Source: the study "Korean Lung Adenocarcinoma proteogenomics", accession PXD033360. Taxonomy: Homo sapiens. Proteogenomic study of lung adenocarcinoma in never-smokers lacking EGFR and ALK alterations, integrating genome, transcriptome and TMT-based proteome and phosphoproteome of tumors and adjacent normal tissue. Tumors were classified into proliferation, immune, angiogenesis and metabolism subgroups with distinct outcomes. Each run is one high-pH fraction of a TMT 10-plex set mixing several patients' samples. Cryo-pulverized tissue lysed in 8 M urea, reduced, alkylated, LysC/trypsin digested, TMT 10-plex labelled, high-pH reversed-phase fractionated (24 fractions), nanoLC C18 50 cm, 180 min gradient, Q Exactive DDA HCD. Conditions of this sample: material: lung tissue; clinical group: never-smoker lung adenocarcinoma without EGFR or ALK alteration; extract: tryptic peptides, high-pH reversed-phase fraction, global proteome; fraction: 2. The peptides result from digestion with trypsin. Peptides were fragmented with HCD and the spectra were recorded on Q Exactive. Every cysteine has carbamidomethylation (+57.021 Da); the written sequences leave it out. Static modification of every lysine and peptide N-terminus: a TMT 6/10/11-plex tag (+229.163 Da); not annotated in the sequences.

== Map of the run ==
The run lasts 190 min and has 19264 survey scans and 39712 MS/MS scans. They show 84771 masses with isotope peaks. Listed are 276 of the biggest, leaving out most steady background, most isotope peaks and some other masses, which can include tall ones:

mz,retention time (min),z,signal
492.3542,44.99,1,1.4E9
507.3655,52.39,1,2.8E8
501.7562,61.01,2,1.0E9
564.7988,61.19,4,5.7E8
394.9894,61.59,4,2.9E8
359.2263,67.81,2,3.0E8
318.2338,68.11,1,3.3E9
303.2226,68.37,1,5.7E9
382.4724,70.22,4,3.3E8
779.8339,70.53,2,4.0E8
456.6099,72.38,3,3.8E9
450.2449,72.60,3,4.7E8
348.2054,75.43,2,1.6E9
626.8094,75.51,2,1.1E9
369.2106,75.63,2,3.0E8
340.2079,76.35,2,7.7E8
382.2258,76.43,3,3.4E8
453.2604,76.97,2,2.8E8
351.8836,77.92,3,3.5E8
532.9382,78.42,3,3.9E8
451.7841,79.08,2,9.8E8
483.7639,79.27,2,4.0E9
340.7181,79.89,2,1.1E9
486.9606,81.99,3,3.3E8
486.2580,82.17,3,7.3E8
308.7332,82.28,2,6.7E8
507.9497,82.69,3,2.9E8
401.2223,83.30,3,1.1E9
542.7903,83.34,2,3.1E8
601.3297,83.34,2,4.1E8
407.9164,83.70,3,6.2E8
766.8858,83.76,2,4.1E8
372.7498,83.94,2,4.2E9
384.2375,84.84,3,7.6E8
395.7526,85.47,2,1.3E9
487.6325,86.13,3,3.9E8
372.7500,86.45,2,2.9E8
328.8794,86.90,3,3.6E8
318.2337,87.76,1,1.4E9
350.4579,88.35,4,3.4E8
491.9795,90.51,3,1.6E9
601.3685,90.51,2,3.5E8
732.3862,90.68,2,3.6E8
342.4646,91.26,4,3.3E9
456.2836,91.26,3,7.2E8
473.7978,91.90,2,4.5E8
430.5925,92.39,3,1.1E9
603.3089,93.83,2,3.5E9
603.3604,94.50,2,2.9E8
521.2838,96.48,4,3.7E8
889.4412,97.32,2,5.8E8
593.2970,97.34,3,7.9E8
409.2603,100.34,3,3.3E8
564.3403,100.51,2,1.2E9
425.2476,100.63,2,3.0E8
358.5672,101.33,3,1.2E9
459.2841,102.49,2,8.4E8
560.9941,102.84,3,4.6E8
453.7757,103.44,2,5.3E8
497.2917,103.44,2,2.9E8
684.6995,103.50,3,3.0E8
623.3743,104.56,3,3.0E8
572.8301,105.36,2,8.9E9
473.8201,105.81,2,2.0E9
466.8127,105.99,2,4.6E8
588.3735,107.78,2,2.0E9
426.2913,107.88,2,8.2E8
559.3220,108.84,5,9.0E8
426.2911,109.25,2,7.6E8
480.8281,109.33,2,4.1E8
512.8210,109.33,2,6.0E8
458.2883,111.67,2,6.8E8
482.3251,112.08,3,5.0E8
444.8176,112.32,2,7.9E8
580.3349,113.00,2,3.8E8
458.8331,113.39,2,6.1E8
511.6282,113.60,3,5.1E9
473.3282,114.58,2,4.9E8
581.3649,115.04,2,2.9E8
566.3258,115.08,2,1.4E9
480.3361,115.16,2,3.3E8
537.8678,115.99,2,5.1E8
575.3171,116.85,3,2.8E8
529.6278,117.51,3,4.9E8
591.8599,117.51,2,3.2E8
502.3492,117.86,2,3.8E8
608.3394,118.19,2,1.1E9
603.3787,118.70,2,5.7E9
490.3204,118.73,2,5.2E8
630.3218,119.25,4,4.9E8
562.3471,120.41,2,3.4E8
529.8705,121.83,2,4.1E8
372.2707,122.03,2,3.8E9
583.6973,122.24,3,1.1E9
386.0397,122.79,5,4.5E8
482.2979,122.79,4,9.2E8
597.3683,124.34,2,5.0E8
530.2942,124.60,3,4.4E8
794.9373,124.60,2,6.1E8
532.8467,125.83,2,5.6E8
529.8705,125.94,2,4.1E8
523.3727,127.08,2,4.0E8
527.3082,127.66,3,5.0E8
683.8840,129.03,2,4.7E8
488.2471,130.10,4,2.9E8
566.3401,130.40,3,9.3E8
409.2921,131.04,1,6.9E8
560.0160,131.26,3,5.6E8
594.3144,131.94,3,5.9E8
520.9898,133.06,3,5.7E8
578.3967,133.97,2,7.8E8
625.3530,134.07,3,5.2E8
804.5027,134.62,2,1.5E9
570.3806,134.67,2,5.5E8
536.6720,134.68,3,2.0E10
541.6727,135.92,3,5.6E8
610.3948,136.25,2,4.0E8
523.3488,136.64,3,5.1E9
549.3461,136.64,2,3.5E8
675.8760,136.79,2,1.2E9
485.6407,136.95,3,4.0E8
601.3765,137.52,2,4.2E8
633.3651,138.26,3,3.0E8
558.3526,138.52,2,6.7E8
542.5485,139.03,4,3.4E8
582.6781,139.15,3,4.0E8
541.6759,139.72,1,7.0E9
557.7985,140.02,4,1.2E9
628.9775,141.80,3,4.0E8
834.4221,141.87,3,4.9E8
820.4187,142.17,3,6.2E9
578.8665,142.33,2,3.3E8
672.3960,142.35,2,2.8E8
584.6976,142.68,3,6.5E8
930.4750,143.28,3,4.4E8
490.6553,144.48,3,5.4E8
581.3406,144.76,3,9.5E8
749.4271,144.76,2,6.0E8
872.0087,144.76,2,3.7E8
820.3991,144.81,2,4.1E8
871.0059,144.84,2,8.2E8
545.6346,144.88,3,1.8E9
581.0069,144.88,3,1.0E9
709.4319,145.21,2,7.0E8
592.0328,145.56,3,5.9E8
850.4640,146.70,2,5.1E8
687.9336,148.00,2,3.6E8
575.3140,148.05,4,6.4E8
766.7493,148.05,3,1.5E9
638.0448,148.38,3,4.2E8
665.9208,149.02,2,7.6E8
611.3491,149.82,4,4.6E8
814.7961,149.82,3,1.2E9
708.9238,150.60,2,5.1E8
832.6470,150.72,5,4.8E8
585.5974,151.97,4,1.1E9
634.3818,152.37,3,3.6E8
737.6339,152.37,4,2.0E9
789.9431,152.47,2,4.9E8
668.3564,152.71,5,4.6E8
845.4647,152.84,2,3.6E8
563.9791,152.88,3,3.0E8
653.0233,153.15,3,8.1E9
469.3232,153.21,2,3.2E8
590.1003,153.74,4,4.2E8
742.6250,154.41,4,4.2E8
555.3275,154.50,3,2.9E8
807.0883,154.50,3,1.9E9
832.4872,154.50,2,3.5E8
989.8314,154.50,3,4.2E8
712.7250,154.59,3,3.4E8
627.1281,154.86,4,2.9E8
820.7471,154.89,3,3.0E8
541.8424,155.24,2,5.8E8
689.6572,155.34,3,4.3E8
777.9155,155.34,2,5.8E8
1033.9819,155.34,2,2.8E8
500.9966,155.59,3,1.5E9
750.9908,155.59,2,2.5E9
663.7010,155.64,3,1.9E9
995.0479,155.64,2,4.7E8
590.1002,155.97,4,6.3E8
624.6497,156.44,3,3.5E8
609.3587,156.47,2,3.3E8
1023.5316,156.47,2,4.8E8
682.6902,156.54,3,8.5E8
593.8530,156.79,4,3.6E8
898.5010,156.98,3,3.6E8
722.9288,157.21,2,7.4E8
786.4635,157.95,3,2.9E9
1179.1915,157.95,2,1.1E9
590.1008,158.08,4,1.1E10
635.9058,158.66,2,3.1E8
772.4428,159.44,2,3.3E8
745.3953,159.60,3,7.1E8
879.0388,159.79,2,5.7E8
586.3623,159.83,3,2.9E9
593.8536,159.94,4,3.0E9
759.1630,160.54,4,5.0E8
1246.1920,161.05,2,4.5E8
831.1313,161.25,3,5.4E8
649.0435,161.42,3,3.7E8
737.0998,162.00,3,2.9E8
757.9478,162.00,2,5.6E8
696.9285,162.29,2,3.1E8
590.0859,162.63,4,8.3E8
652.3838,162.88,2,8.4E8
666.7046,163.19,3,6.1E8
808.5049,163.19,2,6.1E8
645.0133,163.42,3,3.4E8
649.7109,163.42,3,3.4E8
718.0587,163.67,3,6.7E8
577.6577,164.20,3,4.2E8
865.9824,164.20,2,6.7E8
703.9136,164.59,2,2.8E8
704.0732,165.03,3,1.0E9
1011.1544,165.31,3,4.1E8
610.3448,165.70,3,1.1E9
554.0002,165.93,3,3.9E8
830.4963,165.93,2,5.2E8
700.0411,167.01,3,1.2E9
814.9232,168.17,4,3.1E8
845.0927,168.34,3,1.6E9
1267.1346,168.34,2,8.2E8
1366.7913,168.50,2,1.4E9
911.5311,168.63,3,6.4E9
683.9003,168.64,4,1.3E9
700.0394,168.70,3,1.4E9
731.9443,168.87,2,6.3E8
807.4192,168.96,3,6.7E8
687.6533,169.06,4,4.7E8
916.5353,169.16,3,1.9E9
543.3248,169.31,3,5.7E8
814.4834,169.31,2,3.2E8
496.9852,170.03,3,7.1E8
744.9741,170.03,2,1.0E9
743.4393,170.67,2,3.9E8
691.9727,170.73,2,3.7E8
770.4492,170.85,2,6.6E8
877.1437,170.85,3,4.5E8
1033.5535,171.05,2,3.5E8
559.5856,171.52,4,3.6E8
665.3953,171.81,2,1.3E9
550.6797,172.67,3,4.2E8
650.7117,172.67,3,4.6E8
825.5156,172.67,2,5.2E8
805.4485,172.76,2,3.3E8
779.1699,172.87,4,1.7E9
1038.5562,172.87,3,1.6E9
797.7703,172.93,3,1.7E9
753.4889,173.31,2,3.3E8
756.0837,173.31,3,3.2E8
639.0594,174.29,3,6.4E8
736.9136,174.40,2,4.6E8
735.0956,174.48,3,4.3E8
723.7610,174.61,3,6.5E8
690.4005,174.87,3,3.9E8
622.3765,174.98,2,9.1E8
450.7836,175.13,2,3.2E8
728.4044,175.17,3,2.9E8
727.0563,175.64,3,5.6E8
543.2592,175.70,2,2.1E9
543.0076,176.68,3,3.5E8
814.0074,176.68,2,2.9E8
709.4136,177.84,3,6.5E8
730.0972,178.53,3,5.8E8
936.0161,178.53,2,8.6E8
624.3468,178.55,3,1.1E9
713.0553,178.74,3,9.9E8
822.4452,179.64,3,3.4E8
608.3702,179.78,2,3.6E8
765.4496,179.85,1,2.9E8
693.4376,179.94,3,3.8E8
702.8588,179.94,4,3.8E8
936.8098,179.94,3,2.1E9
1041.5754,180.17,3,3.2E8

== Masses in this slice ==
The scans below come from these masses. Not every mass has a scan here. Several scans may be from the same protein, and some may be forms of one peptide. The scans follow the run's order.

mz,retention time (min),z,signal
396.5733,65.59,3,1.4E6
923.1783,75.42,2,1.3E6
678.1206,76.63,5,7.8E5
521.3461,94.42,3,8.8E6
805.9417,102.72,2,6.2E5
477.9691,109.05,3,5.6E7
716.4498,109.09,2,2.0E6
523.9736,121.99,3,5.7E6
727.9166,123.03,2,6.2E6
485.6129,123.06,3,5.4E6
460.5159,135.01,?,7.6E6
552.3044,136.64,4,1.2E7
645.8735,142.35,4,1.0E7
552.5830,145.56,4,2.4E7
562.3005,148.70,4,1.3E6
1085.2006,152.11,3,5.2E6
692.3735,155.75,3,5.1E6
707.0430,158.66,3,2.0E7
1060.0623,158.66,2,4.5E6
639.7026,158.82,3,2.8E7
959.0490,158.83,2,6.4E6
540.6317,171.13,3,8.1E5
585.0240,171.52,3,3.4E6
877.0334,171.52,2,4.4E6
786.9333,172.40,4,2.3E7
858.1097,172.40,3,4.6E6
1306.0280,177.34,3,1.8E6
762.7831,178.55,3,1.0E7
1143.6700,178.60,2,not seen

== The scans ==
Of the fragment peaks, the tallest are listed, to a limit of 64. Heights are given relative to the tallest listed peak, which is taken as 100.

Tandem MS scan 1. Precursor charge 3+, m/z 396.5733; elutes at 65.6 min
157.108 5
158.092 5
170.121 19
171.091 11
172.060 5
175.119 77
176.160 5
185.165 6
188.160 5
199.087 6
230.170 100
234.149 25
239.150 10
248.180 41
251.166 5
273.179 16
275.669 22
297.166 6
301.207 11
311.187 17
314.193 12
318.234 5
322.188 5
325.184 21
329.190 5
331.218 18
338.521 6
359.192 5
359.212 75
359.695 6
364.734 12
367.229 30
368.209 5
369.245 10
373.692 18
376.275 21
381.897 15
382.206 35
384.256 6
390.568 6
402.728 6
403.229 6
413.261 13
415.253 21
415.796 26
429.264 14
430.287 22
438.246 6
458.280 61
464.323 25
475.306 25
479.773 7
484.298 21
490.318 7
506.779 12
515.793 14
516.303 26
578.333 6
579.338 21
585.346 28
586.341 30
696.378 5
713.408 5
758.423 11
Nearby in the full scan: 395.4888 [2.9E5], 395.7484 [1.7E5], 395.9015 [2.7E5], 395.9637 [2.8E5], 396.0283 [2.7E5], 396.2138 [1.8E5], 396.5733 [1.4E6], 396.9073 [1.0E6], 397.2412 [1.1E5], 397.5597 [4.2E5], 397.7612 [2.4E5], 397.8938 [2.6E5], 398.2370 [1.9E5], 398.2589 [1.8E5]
Best candidate: ESIQAVRR, more likely than not, 75%
Fragment assignments: 157.108 y1-H2O | 158.092 y1-NH3 | 175.119 y1 | 230.170 whole tag | 251.166 y4^2 | 314.193 y2-NH3 | 331.218 y2 | 359.212 b1 | 390.568 prec-H2O^3 | 413.261 y3-NH3 | 415.253 y7^2 | 430.287 y3 | 484.298 y4-NH3 | 758.423 b5

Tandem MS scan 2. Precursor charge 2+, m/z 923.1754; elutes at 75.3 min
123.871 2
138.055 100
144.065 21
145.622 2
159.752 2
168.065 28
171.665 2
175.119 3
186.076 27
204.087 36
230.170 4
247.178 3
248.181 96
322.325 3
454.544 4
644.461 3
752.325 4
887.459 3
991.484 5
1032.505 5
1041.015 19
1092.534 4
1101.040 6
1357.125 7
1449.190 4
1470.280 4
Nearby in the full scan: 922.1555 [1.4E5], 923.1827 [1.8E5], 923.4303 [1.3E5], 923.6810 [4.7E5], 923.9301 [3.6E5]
Best candidate: none found

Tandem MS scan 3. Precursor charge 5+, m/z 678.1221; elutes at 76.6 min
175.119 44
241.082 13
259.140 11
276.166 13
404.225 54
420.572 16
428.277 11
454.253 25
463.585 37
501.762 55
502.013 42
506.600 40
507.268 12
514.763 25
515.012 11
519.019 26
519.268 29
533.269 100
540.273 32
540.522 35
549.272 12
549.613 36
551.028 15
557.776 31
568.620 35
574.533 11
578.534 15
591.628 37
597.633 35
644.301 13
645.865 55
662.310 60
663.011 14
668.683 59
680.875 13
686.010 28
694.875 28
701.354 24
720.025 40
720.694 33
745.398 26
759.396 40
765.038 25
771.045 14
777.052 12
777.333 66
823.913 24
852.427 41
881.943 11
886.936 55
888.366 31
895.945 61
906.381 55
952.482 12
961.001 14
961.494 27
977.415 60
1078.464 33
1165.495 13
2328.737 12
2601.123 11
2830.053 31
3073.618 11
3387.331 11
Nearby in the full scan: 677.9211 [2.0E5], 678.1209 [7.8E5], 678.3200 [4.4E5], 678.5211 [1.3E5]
Best candidate: KREEEEEEEGSIM[Oxidation]NGSTAEDEEQTR, highly likely, 90%
Fragment assignments: 175.119 y1 | 259.140 y2-NH3 | 276.166 y2 | 404.225 y3 | 420.572 b6^3 | 428.277 b3-NH3^2 | 463.585 b7^3 | 506.600 b8^3 | 533.269 y4 | 549.613 b9^3 | 568.620 b10^3 | 597.633 b11^3 | 644.301 y5-H2O | 662.310 y5 | 694.875 b7^2 | 759.396 b8^2 | 777.333 y6 | 823.913 b9^2 | 852.427 b10^2 | 886.936 b11-H2O^2 | 888.366 y7-H2O | 895.945 b11^2 | 906.381 y7 | 952.482 b12^2 | 977.415 y8 | 1078.464 y9 | 1165.495 y10

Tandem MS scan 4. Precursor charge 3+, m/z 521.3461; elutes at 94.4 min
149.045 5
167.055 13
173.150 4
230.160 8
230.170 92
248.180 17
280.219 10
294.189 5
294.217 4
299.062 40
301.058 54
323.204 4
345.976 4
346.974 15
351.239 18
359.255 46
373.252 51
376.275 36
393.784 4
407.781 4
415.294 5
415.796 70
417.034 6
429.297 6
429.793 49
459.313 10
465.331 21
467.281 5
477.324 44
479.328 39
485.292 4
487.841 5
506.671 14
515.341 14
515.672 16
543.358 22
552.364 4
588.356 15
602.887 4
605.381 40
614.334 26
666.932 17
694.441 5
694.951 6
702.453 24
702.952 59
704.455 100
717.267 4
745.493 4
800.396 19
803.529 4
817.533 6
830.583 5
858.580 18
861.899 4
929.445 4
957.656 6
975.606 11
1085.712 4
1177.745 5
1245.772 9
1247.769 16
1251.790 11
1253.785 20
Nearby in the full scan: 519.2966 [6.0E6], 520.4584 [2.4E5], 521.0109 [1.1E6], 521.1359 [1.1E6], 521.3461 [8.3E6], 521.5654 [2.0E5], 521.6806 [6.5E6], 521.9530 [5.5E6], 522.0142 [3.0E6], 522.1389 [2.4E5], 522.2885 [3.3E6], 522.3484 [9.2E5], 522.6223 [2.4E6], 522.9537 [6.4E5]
Best candidate: KGTLVQTK, almost certain, 99%
Fragment assignments: 230.160 y2-H2O^2 | 230.170 whole tag | 294.189 y3-H2O^2 | 294.217 b1^2 | 373.252 b3^2 | 376.275 y1 | 429.793 b4^2 | 459.313 y2-H2O | 477.324 y2 | 479.328 b5^2 | 515.341 prec-H2O^3 | 515.672 prec-NH3^3 | 543.358 b6^2 | 588.356 y3-NH3 | 605.381 y3 | 704.455 y4 | 745.493 b3 | 817.533 y5 | 830.583 a4 | 858.580 b4 | 957.656 b5 | 975.606 y7 | 1085.712 b6

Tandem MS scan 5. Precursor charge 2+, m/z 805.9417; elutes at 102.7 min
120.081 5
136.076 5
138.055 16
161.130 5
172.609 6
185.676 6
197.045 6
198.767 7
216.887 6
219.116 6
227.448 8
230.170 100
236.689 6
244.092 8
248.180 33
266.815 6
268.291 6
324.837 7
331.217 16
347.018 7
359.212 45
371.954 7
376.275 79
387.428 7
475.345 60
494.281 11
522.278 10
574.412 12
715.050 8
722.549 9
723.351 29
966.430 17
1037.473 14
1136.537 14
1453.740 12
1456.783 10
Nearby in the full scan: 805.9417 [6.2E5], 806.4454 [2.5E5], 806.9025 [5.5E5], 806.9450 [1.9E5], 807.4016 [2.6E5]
Best candidate: EYSNENAVVK, almost certain, 99%
Fragment assignments: 136.076 Y immonium | 230.170 whole tag | 244.092 int. NE | 331.217 a1 | 359.212 b1 | 376.275 y1 | 475.345 y2 | 494.281 a2 | 522.278 b2 | 574.412 y3 | 723.351 b4 | 966.430 b6 | 1037.473 b7 | 1136.537 b8

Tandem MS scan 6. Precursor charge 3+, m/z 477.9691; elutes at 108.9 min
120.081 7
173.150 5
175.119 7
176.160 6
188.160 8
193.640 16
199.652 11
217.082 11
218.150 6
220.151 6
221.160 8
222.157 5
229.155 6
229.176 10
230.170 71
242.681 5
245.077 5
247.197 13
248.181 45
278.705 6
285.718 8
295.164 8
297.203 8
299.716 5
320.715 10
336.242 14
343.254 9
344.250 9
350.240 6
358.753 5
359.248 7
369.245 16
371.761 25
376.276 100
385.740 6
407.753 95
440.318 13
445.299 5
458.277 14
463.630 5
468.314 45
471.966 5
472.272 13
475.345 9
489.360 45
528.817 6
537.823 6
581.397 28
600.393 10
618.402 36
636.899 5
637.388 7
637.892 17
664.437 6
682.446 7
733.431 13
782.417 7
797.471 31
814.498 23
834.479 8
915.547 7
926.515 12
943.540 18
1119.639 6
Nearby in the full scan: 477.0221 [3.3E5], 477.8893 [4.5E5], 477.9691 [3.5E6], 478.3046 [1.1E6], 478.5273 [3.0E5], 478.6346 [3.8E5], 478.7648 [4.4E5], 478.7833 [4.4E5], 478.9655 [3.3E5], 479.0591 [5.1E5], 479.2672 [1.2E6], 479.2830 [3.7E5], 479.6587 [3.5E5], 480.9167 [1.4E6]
Best candidate: RVLTDELK, almost certain, 99%
Fragment assignments: 193.640 b1^2 | 217.082 int. TD | 230.170 whole tag | 245.077 int. DE | 299.716 b3^2 | 350.240 b4^2 | 359.248 y1-NH3 | 376.276 y1 | 407.753 b5^2 | 468.314 b2-NH3 | 471.966 prec-H2O^3 | 472.272 b6^2 | 489.360 y2 | 528.817 b7^2 | 581.397 b3-NH3 | 600.393 y3-H2O | 618.402 y3 | 682.446 b4-NH3 | 733.431 y4 | 797.471 b5-NH3 | 814.498 b5 | 834.479 y5 | 915.547 a6 | 926.515 b6-NH3 | 943.540 b6

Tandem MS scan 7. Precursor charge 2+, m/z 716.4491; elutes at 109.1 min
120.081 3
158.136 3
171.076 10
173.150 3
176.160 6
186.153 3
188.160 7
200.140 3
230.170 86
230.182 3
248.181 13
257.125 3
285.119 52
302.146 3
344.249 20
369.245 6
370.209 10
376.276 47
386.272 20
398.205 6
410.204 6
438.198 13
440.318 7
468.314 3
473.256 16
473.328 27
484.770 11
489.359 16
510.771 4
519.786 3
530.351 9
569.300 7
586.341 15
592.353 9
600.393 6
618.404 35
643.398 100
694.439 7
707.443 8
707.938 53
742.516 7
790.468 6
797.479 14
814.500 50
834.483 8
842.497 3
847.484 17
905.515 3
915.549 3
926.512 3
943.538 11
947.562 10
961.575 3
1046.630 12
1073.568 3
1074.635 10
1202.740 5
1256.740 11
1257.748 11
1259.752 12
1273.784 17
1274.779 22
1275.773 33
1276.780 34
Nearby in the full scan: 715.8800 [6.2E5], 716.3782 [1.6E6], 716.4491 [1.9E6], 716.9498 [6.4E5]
The same neutral mass as scan 6, at another charge and at about the same time. The peaks in common include that scan's b5, b6, y1, y2, y3 and y5.
Best candidate: RVLTDELK, almost certain, 99%
Fragment assignments: 230.170 whole tag | 376.276 y1 | 386.272 b1 | 468.314 b2-NH3 | 489.359 y2 | 600.393 y3-H2O | 618.404 y3 | 707.443 prec-H2O^2 | 707.938 prec-NH3^2 | 797.479 b5-NH3 | 814.500 b5 | 834.483 y5 | 915.549 a6 | 926.512 b6-NH3 | 943.538 b6 | 947.562 y6 | 1046.630 y7

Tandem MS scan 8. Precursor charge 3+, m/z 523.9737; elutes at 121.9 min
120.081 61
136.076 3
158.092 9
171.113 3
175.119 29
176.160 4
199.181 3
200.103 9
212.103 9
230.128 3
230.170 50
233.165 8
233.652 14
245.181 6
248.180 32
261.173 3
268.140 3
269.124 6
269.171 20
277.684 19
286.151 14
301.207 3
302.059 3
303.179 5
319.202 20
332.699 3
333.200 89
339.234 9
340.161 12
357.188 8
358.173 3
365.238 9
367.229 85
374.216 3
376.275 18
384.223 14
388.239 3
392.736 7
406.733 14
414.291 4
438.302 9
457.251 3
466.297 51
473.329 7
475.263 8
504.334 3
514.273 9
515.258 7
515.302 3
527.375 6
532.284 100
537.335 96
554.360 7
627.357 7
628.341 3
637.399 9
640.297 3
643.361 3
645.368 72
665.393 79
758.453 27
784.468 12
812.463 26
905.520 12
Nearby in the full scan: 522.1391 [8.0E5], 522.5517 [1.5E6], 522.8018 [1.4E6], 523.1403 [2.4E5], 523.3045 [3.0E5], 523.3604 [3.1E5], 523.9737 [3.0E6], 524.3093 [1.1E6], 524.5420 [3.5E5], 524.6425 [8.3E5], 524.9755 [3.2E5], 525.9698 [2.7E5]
Best candidate: HVAQFLIGTAQR, almost certain, 99%
Fragment assignments: 120.081 F immonium | 158.092 y1-NH3 | 171.113 int. VA | 175.119 y1 | 200.103 int. AQ | 230.170 whole tag | 233.652 b2^2 | 269.171 b3^2 | 286.151 y2-NH3 | 303.179 y2 | 333.200 b4^2 | 339.234 a1 | 357.188 y3-NH3 | 358.173 int. GTAQ | 367.229 b1 | 374.216 y3 | 406.733 b5^2 | 438.302 a2 | 457.251 y4-H2O | 466.297 b2 | 475.263 y4 | 514.273 y5-H2O | 515.258 y5-NH3 | 532.284 y5 | 537.335 b3 | 627.357 y6-H2O | 628.341 y6-NH3 | 637.399 a4 | 645.368 y6 | 665.393 b4 | 758.453 y7 | 784.468 a5 | 812.463 b5 | 905.520 y8

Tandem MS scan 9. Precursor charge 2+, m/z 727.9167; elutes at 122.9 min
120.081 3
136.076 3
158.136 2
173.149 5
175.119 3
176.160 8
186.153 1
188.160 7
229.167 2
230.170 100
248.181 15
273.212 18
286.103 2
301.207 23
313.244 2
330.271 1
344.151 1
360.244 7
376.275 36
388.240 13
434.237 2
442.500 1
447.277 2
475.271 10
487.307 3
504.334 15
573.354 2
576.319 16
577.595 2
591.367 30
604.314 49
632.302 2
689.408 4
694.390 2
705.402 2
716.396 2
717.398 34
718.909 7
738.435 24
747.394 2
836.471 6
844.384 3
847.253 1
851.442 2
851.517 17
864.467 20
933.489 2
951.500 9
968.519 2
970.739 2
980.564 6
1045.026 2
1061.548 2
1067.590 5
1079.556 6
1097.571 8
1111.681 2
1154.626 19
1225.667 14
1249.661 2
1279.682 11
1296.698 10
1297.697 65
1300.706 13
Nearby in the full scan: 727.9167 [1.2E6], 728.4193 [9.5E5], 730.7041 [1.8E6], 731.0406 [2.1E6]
Best candidate: ASSELFSQK, almost certain, 99%
Fragment assignments: 120.081 F immonium | 230.170 whole tag | 273.212 a1 | 301.207 b1 | 360.244 a2 | 376.275 y1 | 388.240 b2 | 447.277 a3 | 475.271 b3 | 487.307 y2-NH3 | 504.334 y2 | 573.354 y3-H2O | 576.319 a4 | 591.367 y3 | 604.314 b4 | 689.408 a5 | 717.398 b5 | 718.909 prec-H2O^2 | 738.435 y4 | 836.471 a6 | 851.517 y5 | 864.467 b6 | 933.489 b7-H2O | 951.500 b7 | 980.564 y6 | 1061.548 b8-H2O | 1067.590 y7 | 1079.556 b8 | 1154.626 y8

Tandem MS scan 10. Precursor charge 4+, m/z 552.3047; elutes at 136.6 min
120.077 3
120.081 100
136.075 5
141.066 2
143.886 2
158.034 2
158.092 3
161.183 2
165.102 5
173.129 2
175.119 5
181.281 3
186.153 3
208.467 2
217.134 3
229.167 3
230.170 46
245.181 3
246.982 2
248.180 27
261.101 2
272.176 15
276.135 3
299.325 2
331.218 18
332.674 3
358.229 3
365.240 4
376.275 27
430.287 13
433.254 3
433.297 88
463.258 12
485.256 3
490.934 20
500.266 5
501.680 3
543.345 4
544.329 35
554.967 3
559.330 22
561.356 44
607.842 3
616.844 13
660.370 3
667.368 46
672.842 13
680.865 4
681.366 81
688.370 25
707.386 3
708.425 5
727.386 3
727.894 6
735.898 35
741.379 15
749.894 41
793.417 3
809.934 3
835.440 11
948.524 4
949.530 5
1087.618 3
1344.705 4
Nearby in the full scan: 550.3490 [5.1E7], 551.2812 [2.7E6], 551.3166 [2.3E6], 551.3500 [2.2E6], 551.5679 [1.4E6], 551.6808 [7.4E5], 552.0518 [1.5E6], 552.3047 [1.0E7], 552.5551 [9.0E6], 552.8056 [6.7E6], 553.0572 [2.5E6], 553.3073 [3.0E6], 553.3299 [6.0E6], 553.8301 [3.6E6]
Best candidate: TVEEFLRQEHFQGK, almost certain, 99%
Fragment assignments: 120.081 F immonium | 230.170 whole tag | 276.135 int. FQ | 331.218 b1 | 376.275 y1 | 430.287 b2 | 433.297 y2 | 500.266 b10^3 | 543.345 y3-H2O | 544.329 y3-NH3 | 559.330 b3 | 561.356 y3 | 607.842 b8-H2O^2 | 616.844 b8^2 | 681.366 b9^2 | 688.370 b4 | 708.425 y4 | 741.379 b10-NH3^2 | 749.894 b10^2 | 835.440 b5 | 948.524 b6 | 949.530 b6 13C | 1344.705 b9-NH3

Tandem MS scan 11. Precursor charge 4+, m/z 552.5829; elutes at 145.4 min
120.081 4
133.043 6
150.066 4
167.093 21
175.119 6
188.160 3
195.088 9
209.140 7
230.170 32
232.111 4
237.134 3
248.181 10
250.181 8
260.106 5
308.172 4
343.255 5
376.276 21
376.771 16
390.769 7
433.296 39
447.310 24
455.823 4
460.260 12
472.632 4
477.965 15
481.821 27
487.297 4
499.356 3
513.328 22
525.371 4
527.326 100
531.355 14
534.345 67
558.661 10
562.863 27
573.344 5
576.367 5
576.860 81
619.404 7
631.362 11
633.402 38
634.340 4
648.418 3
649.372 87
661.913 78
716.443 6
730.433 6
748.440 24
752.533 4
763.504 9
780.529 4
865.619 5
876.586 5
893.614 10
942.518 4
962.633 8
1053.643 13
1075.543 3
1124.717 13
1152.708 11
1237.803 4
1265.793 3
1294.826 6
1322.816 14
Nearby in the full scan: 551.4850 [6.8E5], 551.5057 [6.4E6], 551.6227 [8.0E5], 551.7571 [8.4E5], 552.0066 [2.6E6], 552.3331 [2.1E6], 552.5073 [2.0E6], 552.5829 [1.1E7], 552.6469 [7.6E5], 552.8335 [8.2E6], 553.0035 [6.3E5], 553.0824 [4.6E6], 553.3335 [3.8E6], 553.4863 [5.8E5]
Best candidate: LRAPIICVLGHVDTGK, almost certain, 99%
Fragment assignments: 133.043 C(cam) immonium | 167.093 int. GH-CO | 195.088 int. GH | 209.140 int. HV-CO | 230.170 whole tag | 232.111 int. CV-CO | 237.134 int. HV | 250.181 b2^2 | 260.106 int. CV | 308.172 int. LGH | 343.255 b1 | 376.276 y1 | 390.769 b5^2 | 433.296 y2 | 447.310 b6^2 | 487.297 b11^3 | 499.356 b2 | 527.326 b7^2 | 534.345 y3 | 558.661 b13^3 | 576.860 b8^2 | 631.362 y4-H2O | 633.402 b9^2 | 649.372 y4 | 661.913 b10^2 | 748.440 y5 | 752.533 a5 | 763.504 b5-NH3 | 780.529 b5 | 865.619 a6 | 876.586 b6-NH3 | 893.614 b6 | 942.518 y7 | 1053.643 b7 | 1124.717 a8 | 1152.708 b8 | 1237.803 a9 | 1265.793 b9 | 1294.826 a10 | 1322.816 b10

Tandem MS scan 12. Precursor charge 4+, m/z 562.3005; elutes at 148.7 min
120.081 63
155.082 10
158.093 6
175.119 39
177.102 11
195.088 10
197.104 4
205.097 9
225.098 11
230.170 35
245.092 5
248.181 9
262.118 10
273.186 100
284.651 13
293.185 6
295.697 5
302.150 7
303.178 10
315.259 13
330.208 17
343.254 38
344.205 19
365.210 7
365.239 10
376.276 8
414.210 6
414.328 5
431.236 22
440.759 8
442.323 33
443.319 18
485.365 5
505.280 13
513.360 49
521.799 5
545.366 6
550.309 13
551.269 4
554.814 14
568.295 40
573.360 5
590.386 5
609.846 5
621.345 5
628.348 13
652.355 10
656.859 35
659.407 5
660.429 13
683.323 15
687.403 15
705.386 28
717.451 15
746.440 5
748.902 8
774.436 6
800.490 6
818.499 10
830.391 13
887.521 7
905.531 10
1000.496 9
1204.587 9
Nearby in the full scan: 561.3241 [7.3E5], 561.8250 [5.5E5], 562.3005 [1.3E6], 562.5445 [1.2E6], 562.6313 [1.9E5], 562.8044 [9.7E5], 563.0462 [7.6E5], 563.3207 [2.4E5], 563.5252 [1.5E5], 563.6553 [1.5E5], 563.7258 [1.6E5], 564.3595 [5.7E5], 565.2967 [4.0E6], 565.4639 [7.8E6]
Best candidate: LVAFGTSHGFGLFDHQQR, highly likely, 90%
Fragment assignments: 120.081 F immonium | 158.093 y1-NH3 | 175.119 y1 | 177.102 int. FG-CO | 195.088 int. HG | 197.104 int. SH-CO | 205.097 int. FG | 225.098 int. SH | 230.170 whole tag | 262.118 int. GFG | 284.651 y4^2 | 303.178 y2 | 315.259 a1 | 343.254 b1 | 414.210 y3-NH3 | 414.328 a2 | 431.236 y3 | 442.323 b2 | 485.365 a3 | 513.360 b3 | 521.799 b8^2 | 550.309 b9^2 | 551.269 y4-NH3 | 568.295 y4 | 652.355 b11^2 | 660.429 b4 | 683.323 y5 | 717.451 b5 | 800.490 b6-H2O | 818.499 b6 | 830.391 y6 | 887.521 b7-H2O | 905.531 b7 | 1000.496 y8 | 1204.587 y10

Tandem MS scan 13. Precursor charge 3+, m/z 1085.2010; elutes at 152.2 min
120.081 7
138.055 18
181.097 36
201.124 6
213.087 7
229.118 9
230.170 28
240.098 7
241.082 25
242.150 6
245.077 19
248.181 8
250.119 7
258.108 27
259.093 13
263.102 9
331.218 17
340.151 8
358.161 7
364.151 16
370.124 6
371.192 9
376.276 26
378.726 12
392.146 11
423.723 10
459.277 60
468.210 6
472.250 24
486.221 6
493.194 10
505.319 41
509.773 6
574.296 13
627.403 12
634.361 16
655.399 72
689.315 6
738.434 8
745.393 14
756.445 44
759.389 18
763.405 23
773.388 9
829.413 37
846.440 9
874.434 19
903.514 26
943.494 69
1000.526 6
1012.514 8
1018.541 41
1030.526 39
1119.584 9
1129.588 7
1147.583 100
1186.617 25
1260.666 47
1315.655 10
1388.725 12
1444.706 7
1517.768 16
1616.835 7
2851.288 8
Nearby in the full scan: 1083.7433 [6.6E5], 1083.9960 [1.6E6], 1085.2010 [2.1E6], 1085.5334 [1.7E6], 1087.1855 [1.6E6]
Best candidate: TQPVTFDEIQEVEEEGVSPM[Oxidation]EEEK, highly likely, 90%
Fragment assignments: 120.081 F immonium | 201.124 int. VT | 229.118 int. EV | 230.170 whole tag | 240.098 int. QE-H2O | 241.082 int. EE-H2O | 242.150 int. IQ | 245.077 int. DE | 258.108 int. QE | 259.093 int. EE | 263.102 int. FD | 331.218 b1 | 340.151 int. DEI-H2O | 358.161 int. DEI | 364.151 int. TFD | 371.192 int. EIQ | 376.276 y1 | 392.146 int. FDE | 459.277 b2 | 486.221 int. DEIQ | 493.194 int. TFDE | 505.319 y2 | 627.403 a4 | 634.361 y3 | 655.399 b4 | 689.315 int. PVTFDE | 738.434 b5-H2O | 745.393 y4-H2O | 756.445 b5 | 763.405 y4 | 846.440 y5-CH4SO | 903.514 b6 | 943.494 y6-CH4SO | 1000.526 b7-H2O | 1018.541 b7 | 1030.526 y7-CH4SO | 1119.584 a8 | 1129.588 y8-CH4SO | 1147.583 b8 | 1186.617 y9-CH4SO | 1260.666 b9 | 1315.655 y10-CH4SO | 1388.725 b10 | 1444.706 y11-CH4SO | 1517.768 b11 | 1616.835 b12

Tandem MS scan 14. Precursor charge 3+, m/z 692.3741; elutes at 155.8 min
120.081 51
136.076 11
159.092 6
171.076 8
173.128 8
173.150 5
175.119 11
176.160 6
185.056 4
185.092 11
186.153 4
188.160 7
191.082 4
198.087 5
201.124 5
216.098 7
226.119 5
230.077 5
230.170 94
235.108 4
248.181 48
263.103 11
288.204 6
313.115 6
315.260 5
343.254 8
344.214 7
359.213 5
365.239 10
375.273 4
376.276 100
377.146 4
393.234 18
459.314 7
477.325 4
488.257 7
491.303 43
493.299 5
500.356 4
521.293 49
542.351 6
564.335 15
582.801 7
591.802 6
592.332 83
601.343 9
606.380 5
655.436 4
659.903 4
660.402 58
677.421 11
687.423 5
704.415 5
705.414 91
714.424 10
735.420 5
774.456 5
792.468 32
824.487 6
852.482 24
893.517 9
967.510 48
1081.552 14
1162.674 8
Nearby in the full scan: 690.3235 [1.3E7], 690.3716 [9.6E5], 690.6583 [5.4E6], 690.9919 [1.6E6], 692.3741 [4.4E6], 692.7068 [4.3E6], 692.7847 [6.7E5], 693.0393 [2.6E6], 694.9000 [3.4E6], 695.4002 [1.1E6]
Best candidate: YQAIFDNTTSLTDK, almost certain, 99%
Fragment assignments: 120.081 F immonium | 136.076 Y immonium | 173.128 int. SL-CO | 198.087 int. NT-H2O | 201.124 int. SL | 216.098 int. NT | 230.077 int. DN | 230.170 whole tag | 235.108 int. FD-CO | 263.103 int. FD | 344.214 y4-H2O^2 | 365.239 a1 | 376.276 y1 | 377.146 int. FDN | 393.234 b1 | 491.303 y2 | 493.299 a2 | 521.293 b2 | 564.335 a3 | 592.332 b3 | 677.421 a4 | 687.423 y4-H2O | 705.414 b4 | 774.456 y5-H2O | 792.468 y5 | 824.487 a5 | 852.482 b5 | 893.517 y6 | 967.510 b6 | 1081.552 b7

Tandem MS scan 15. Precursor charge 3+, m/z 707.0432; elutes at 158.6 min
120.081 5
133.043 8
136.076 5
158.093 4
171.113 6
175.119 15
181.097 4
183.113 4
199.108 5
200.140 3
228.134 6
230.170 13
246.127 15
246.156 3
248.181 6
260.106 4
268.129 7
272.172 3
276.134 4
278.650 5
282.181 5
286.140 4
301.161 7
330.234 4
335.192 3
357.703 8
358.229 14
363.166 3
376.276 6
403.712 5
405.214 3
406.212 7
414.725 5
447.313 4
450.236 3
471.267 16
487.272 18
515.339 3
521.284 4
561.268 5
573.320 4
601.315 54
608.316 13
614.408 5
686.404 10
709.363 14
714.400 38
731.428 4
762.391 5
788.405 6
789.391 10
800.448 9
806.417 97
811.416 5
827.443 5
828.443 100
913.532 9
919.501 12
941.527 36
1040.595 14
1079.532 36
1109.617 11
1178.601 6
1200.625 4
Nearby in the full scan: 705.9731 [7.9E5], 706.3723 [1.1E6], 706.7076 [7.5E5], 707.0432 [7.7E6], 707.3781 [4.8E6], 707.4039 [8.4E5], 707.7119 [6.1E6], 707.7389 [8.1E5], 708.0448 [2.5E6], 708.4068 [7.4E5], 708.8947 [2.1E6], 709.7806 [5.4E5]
Best candidate: QENLNLVCIPTSFQAR, almost certain, 99%
Fragment assignments: 120.081 F immonium | 133.043 C(cam) immonium | 158.093 y1-NH3 | 171.113 int. PT-CO | 175.119 y1 | 181.097 int. PT-H2O | 199.108 int. PT | 200.140 int. NL-CO | 228.134 int. NL | 230.170 whole tag | 246.156 y2 | 260.106 int. VC | 268.129 int. PTS-H2O | 276.134 int. FQ | 286.140 int. PTS | 330.234 a1 | 358.229 b1 | 363.166 int. SFQ | 403.712 y7^2 | 487.272 b2 | 521.284 y4 | 561.268 int. PTSFQ | 573.320 a3 | 601.315 b3 | 608.316 y5 | 686.404 a4 | 709.363 y6 | 714.400 b4 | 788.405 y7-H2O | 789.391 y7-NH3 | 800.448 a5 | 806.417 y7 | 811.416 b5-NH3 | 828.443 b5 | 913.532 a6 | 919.501 y8 | 941.527 b6 | 1040.595 b7 | 1079.532 y9 | 1178.601 y10 | 1200.625 b8

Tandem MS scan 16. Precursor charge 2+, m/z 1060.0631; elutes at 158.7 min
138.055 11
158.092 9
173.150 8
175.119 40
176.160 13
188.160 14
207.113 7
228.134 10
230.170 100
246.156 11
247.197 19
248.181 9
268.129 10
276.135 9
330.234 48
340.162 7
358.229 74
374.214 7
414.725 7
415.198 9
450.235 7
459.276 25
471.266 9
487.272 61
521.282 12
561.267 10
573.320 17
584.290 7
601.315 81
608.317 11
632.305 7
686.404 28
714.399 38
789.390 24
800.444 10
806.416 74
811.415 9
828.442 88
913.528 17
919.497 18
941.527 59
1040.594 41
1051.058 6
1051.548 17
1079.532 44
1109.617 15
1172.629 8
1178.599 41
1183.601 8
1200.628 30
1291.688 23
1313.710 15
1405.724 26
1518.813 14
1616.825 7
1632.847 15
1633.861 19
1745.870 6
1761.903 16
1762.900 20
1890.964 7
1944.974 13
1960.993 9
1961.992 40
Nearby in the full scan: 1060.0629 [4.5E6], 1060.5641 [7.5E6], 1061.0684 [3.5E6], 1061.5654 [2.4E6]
Same neutral mass as scan 15, in a different charge state and at about the same time. Shared peaks include scan 15's y1, y2, y4, y5, y7, y8, y9 and y10.
Best candidate: QENLNLVCIPTSFQAR, almost certain, 99%
Fragment assignments: 158.092 y1-NH3 | 175.119 y1 | 228.134 int. NL | 230.170 whole tag | 246.156 y2 | 276.135 int. FQ | 330.234 a1 | 358.229 b1 | 374.214 y3 | 459.276 a2 | 487.272 b2 | 521.282 y4 | 561.267 int. PTSFQ | 573.320 a3 | 584.290 b3-NH3 | 601.315 b3 | 608.317 y5 | 632.305 int. PTSFQA | 686.404 a4 | 714.399 b4 | 789.390 y7-NH3 | 800.444 a5 | 806.416 y7 | 811.415 b5-NH3 | 828.442 b5 | 913.528 a6 | 919.497 y8 | 941.527 b6 | 1040.594 b7 | 1051.058 prec-H2O^2 | 1051.548 prec-NH3^2 | 1079.532 y9 | 1172.629 a8 | 1178.599 y10 | 1183.601 b8-NH3 | 1200.628 b8 | 1291.688 y11 | 1313.710 b9 | 1405.724 y12 | 1518.813 y13 | 1632.847 y14 | 1633.861 y14 13C | 1761.903 y15 | 1762.900 y15 13C

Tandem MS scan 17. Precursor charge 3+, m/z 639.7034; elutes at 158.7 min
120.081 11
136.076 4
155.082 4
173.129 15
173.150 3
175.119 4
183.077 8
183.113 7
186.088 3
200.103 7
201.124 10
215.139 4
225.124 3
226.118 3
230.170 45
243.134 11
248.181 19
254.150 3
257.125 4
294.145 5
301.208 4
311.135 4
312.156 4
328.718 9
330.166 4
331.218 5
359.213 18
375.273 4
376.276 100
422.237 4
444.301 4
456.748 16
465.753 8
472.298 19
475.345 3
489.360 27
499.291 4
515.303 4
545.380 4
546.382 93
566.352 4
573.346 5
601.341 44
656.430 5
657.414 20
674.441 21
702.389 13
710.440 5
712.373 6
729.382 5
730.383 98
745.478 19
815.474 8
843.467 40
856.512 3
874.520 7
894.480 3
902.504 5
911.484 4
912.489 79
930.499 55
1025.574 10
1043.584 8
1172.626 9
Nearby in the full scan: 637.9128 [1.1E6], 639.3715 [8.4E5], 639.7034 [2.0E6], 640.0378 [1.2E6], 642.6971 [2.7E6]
Best candidate: ELEELSLEAQGIK, almost certain, 99%
Fragment assignments: 173.129 int. LS-CO | 183.113 int. LS-H2O | 186.088 int. QG | 200.103 int. AQ | 201.124 int. LS | 215.139 int. LE-CO | 225.124 int. LE-H2O | 230.170 whole tag | 243.134 int. LE | 257.125 int. AQG | 312.156 int. ELS-H2O | 330.166 int. ELS | 331.218 a1 | 359.213 b1 | 376.276 y1 | 444.301 a2 | 472.298 b2 | 489.360 y2 | 546.382 y3 | 573.346 a3 | 601.341 b3 | 656.430 y4-H2O | 657.414 y4-NH3 | 674.441 y4 | 702.389 a4 | 712.373 b4-H2O | 730.383 b4 | 745.478 y5 | 815.474 a5 | 843.467 b5 | 856.512 y6-H2O | 874.520 y6 | 902.504 a6 | 912.489 b6-H2O | 930.499 b6 | 1025.574 b7-H2O | 1043.584 b7 | 1172.626 b8

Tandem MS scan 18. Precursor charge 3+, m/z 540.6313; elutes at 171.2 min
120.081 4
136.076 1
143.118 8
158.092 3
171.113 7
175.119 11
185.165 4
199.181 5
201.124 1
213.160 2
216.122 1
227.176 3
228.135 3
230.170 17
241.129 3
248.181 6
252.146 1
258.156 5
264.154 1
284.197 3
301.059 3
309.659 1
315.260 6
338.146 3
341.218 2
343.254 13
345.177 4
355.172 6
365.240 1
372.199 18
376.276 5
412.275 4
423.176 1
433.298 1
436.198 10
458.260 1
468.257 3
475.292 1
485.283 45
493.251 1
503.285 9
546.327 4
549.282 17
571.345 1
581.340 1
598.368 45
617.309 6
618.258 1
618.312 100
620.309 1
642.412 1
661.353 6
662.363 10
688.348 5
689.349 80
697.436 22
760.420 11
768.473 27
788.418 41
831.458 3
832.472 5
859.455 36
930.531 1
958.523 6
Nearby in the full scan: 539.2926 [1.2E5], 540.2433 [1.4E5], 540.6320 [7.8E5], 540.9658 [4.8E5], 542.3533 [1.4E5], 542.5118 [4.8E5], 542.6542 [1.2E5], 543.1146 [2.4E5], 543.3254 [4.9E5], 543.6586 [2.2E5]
Best candidate: LCDAVAVLLNM[Oxidation]R, almost certain, 99%
Fragment assignments: 143.118 int. AV-CO | 158.092 y1-NH3 | 171.113 int. AV | 175.119 y1 | 185.165 int. VL-CO | 199.181 int. LL-CO | 213.160 int. VL | 227.176 int. LL | 228.135 int. LN | 230.170 whole tag | 258.156 y2-CH4SO | 284.197 int. AVL | 315.260 a1 | 341.218 int. LLN | 343.254 b1 | 372.199 y3-CH4SO | 436.198 y3 | 475.292 a2 | 485.283 y4-CH4SO | 503.285 b2 | 549.282 y4 | 598.368 y5-CH4SO | 618.312 b3 | 661.353 a4 | 662.363 y5 | 689.349 b4 | 697.436 y6-CH4SO | 760.420 a5 | 768.473 y7-CH4SO | 788.418 b5 | 831.458 a6 | 832.472 y7 | 859.455 b6 | 930.531 a7 | 958.523 b7

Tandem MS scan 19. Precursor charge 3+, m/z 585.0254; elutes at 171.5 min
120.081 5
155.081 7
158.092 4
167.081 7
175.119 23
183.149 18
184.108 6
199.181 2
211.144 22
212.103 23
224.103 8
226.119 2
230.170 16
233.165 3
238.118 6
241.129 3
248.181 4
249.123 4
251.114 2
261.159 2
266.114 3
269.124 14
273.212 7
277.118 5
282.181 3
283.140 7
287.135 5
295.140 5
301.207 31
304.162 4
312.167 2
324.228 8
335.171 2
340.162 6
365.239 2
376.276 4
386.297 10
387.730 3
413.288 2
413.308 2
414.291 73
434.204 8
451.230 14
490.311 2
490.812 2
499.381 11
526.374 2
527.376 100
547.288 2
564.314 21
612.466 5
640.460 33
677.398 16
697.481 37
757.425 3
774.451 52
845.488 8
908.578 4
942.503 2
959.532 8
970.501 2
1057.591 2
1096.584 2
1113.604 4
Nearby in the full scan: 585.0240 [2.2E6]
Best candidate: ALLIGPNAPLIFER, almost certain, 99%
Fragment assignments: 120.081 F immonium | 155.081 int. GP | 158.092 y1-NH3 | 175.119 y1 | 183.149 int. PL-CO | 184.108 int. PN-CO | 211.144 int. PL | 212.103 int. PN | 226.119 y3^2 | 230.170 whole tag | 233.165 int. IF-CO | 249.123 int. FE-CO | 261.159 int. IF | 269.124 int. GPN | 273.212 a1 | 277.118 int. FE | 282.181 int. APL | 283.140 int. PNA | 287.135 y2-NH3 | 301.207 b1 | 304.162 y2 | 324.228 int. PLI | 340.162 int. GPNA | 386.297 a2 | 387.730 y6^2 | 414.291 b2 | 434.204 y3-NH3 | 451.230 y3 | 499.381 a3 | 527.376 b3 | 547.288 y4-NH3 | 564.314 y4 | 612.466 a4 | 640.460 b4 | 677.398 y5 | 697.481 b5 | 757.425 y6-NH3 | 774.451 y6 | 845.488 y7 | 908.578 b7 | 942.503 y8-NH3 | 959.532 y8 | 1096.584 y10-NH3 | 1113.604 y10

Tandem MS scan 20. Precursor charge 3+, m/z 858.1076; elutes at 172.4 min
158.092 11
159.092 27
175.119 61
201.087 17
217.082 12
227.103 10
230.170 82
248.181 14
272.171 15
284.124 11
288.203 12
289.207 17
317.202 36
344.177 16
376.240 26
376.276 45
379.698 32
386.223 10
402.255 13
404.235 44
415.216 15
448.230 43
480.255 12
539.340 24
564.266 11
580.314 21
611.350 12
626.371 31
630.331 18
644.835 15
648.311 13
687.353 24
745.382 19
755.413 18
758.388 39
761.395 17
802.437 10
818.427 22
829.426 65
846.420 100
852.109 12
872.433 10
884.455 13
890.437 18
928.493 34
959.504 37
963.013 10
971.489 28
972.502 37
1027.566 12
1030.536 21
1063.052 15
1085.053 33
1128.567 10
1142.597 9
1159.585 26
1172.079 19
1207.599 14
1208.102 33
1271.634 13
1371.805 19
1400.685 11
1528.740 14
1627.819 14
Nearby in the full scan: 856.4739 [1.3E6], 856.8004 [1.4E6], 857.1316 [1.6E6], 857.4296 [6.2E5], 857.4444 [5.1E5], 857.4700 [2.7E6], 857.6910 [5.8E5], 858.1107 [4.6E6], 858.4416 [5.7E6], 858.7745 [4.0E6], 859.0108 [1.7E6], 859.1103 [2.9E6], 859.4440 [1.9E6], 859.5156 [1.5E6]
Best candidate: SSPEGAAVVQEELRELAESWR, almost certain, 99%
Fragment assignments: 158.092 y1-NH3 | 159.092 W immonium | 175.119 y1 | 201.087 int. AE | 217.082 int. ES | 227.103 int. PE | 230.170 whole tag | 284.124 int. PEG | 289.207 a1 | 317.202 b1 | 376.240 a2 | 386.223 b2-H2O | 404.235 b2 | 448.230 y3 | 580.314 y9^2 | 630.331 b4 | 644.835 y10^2 | 648.311 y5 | 687.353 b5 | 758.388 b6 | 761.395 y6 | 829.426 b7 | 852.109 prec-H2O^3 | 872.433 y7-H2O | 890.437 y7 | 928.493 b8 | 963.013 b16^2 | 1027.566 b9 | 1063.052 b18^2 | 1085.053 y19^2 | 1128.567 y20^2 | 1142.597 y9-NH3 | 1271.634 y10-NH3 | 1400.685 y11-NH3 | 1528.740 y12-NH3 | 1627.819 y13-NH3

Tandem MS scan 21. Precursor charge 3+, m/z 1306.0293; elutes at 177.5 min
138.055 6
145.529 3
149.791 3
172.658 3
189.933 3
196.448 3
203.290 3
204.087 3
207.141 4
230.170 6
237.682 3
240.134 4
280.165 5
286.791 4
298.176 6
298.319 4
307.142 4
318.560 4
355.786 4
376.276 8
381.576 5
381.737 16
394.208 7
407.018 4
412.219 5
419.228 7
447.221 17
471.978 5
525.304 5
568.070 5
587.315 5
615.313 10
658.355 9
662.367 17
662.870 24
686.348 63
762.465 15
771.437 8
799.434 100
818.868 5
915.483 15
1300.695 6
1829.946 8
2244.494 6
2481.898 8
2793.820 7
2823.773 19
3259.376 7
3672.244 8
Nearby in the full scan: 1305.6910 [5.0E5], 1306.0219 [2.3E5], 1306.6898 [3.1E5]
Best candidate: GCPAALPLSNLYETLGVVGSTTTQLYTDRTEK selected as M+2, highly likely, 90%
Fragment assignments: 230.170 whole tag | 240.134 int. PAA | 280.165 int. PLS-H2O | 298.176 int. PLS | 376.276 y1 | 381.737 y4^2 | 412.219 int. PLSN | 419.228 a2 | 447.221 b2 | 525.304 int. PLSNL | 587.315 a4 | 615.313 b4 | 658.355 a5 | 686.348 b5 | 762.465 y4 | 771.437 a6 | 799.434 b6 | 915.483 y14^2 | 1829.946 b15

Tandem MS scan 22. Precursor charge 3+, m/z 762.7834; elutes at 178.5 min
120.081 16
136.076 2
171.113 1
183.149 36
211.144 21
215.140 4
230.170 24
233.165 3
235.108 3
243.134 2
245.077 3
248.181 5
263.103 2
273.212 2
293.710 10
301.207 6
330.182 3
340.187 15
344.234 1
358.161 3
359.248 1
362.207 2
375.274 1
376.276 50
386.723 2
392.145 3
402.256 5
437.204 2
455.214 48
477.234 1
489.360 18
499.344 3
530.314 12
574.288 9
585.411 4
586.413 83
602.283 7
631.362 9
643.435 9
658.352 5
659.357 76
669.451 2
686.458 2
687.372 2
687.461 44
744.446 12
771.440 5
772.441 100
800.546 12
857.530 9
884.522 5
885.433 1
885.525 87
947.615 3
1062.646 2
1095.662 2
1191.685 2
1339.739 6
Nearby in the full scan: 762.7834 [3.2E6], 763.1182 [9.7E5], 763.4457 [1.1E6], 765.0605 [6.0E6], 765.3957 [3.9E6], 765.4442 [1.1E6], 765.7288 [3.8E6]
Best candidate: ATQELIPIEDFITPLK, almost certain, 99%
Fragment assignments: 120.081 F immonium | 183.149 int. IP-CO | 211.144 int. IP | 215.140 int. IT | 230.170 whole tag | 235.108 int. DF-CO | 243.134 int. EL | 245.077 int. ED | 263.103 int. DF | 273.212 a1 | 293.710 y3^2 | 301.207 b1 | 340.187 int. PIE | 344.234 y4^2 | 358.161 int. IED | 359.248 y1-NH3 | 362.207 int. FIT | 376.276 y1 | 392.145 int. EDF | 402.256 b2 | 455.214 int. PIED | 477.234 int. DFIT | 489.360 y2 | 530.314 b3 | 586.413 y3 | 602.283 int. PIEDF | 631.362 a4 | 659.357 b4 | 669.451 y4-H2O | 687.461 y4 | 744.446 a5 | 772.441 b5 | 800.546 y5 | 857.530 a6 | 885.525 b6 | 947.615 y6 | 1062.646 y7 | 1095.662 b8 | 1191.685 y8 | 1339.739 b10

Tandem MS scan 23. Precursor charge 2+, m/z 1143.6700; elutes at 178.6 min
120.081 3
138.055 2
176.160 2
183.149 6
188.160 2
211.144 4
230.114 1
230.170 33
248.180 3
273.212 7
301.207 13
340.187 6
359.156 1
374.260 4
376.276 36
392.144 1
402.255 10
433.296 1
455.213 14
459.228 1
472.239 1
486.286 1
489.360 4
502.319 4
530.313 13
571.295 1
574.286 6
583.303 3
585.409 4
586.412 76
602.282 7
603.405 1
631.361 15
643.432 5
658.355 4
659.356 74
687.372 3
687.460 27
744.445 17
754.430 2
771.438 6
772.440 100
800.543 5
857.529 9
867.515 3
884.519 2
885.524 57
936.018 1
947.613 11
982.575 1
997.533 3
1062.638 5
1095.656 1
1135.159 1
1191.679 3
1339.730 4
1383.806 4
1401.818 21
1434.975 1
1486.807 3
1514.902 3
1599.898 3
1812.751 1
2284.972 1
Same neutral mass as scan 22, in a different charge state and at about the same time. Shared peaks include scan 22's y1, y2, y3, y4, y5, y6, y7 and y8.
Best candidate: ATQELIPIEDFITPLK, almost certain, 99%
Fragment assignments: 120.081 F immonium | 183.149 int. IP-CO | 211.144 int. IP | 230.114 int. TQ | 230.170 whole tag | 273.212 a1 | 301.207 b1 | 340.187 int. PIE | 359.156 int. TQE | 374.260 a2 | 376.276 y1 | 392.144 int. EDF | 402.255 b2 | 455.213 int. PIED | 472.239 int. TQEL | 489.360 y2 | 502.319 a3 | 530.313 b3 | 586.412 y3 | 602.282 int. PIEDF | 631.361 a4 | 659.356 b4 | 687.460 y4 | 744.445 a5 | 754.430 b5-H2O | 772.440 b5 | 800.543 y5 | 857.529 a6 | 867.515 b6-H2O | 885.524 b6 | 947.613 y6 | 982.575 b7 | 1062.638 y7 | 1095.656 b8 | 1135.159 prec-NH3^2 | 1191.679 y8 | 1339.730 b10 | 1383.806 y10-H2O | 1401.818 y10 | 1486.807 b11 | 1514.902 y11

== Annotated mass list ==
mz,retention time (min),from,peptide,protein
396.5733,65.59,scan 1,ESIQAVRR (uncertain),"DHX16, if the peptide is right"
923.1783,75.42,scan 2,not assigned,-
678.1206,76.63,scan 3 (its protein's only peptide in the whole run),KREEEEEEEGSIM[Oxidation]NGSTAEDEEQTR,NEXN (rests on one peptide)
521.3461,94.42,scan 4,KGTLVQTK,H1-4 (or a close relative)
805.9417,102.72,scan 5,EYSNENAVVK,RIPK1
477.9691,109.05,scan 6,RVLTDELK,TGFBI
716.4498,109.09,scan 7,RVLTDELK,TGFBI
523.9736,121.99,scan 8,HVAQFLIGTAQR,DHX16
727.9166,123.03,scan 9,ASSELFSQK,HMGCS1
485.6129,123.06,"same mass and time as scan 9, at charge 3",ASSELFSQK,HMGCS1
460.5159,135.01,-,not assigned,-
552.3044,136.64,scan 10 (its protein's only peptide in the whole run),TVEEFLRQEHFQGK,OASL (rests on one peptide)
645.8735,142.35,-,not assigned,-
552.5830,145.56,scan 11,LRAPIICVLGHVDTGK,EIF5B
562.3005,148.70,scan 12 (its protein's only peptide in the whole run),LVAFGTSHGFGLFDHQQR,LLGL2 (rests on one peptide)
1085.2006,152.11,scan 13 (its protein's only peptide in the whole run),TQPVTFDEIQEVEEEGVSPM[Oxidation]EEEK,C11orf96 (rests on one peptide)
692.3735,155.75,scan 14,YQAIFDNTTSLTDK,RIPK1
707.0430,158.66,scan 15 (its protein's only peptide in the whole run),QENLNLVCIPTSFQAR,RPIA (rests on one peptide)
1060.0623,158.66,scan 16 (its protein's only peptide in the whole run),QENLNLVCIPTSFQAR,RPIA (rests on one peptide)
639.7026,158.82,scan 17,ELEELSLEAQGIK,EIF5B
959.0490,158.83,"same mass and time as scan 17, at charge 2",ELEELSLEAQGIK,EIF5B
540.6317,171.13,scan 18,LCDAVAVLLNM[Oxidation]R,LSS
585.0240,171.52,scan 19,ALLIGPNAPLIFER,HMGCS1
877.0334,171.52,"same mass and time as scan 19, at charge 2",ALLIGPNAPLIFER,HMGCS1
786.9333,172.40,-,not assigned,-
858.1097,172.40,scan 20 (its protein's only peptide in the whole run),SSPEGAAVVQEELRELAESWR,SYNE3 (rests on one peptide)
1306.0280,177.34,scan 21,GCPAALPLSNLYETLGVVGSTTTQLYTDRTEK selected as M+2,TGFBI
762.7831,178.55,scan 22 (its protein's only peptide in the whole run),ATQELIPIEDFITPLK,MRPL40 (rests on one peptide)
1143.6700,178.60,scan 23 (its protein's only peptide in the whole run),ATQELIPIEDFITPLK,MRPL40 (rests on one peptide)

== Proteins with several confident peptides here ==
- Scans 5 and 14: 2 peptides of Receptor-interacting serine/threonine-protein kinase 1 (RIPK1, Q13546). These scans cover residues 307-316 and 572-585 of its 671 residues.
- Scans 6, 7 and 21: 2 peptides of Transforming growth factor-beta-induced protein ig-h3 (TGFBI, Q15582). These scans cover residues 96-127 and 179-186 of its 683 residues.
- Scans 9 and 19: 2 peptides of Hydroxymethylglutaryl-CoA synthase, cytoplasmic (HMGCS1, Q01581). These scans cover residues 178-191 and 322-330 of its 520 residues.
- Scans 11 and 17: 2 peptides of Eukaryotic translation initiation factor 5B (EIF5B, O60841). These scans cover residues 61-73 and 629-644 of its 1220 residues.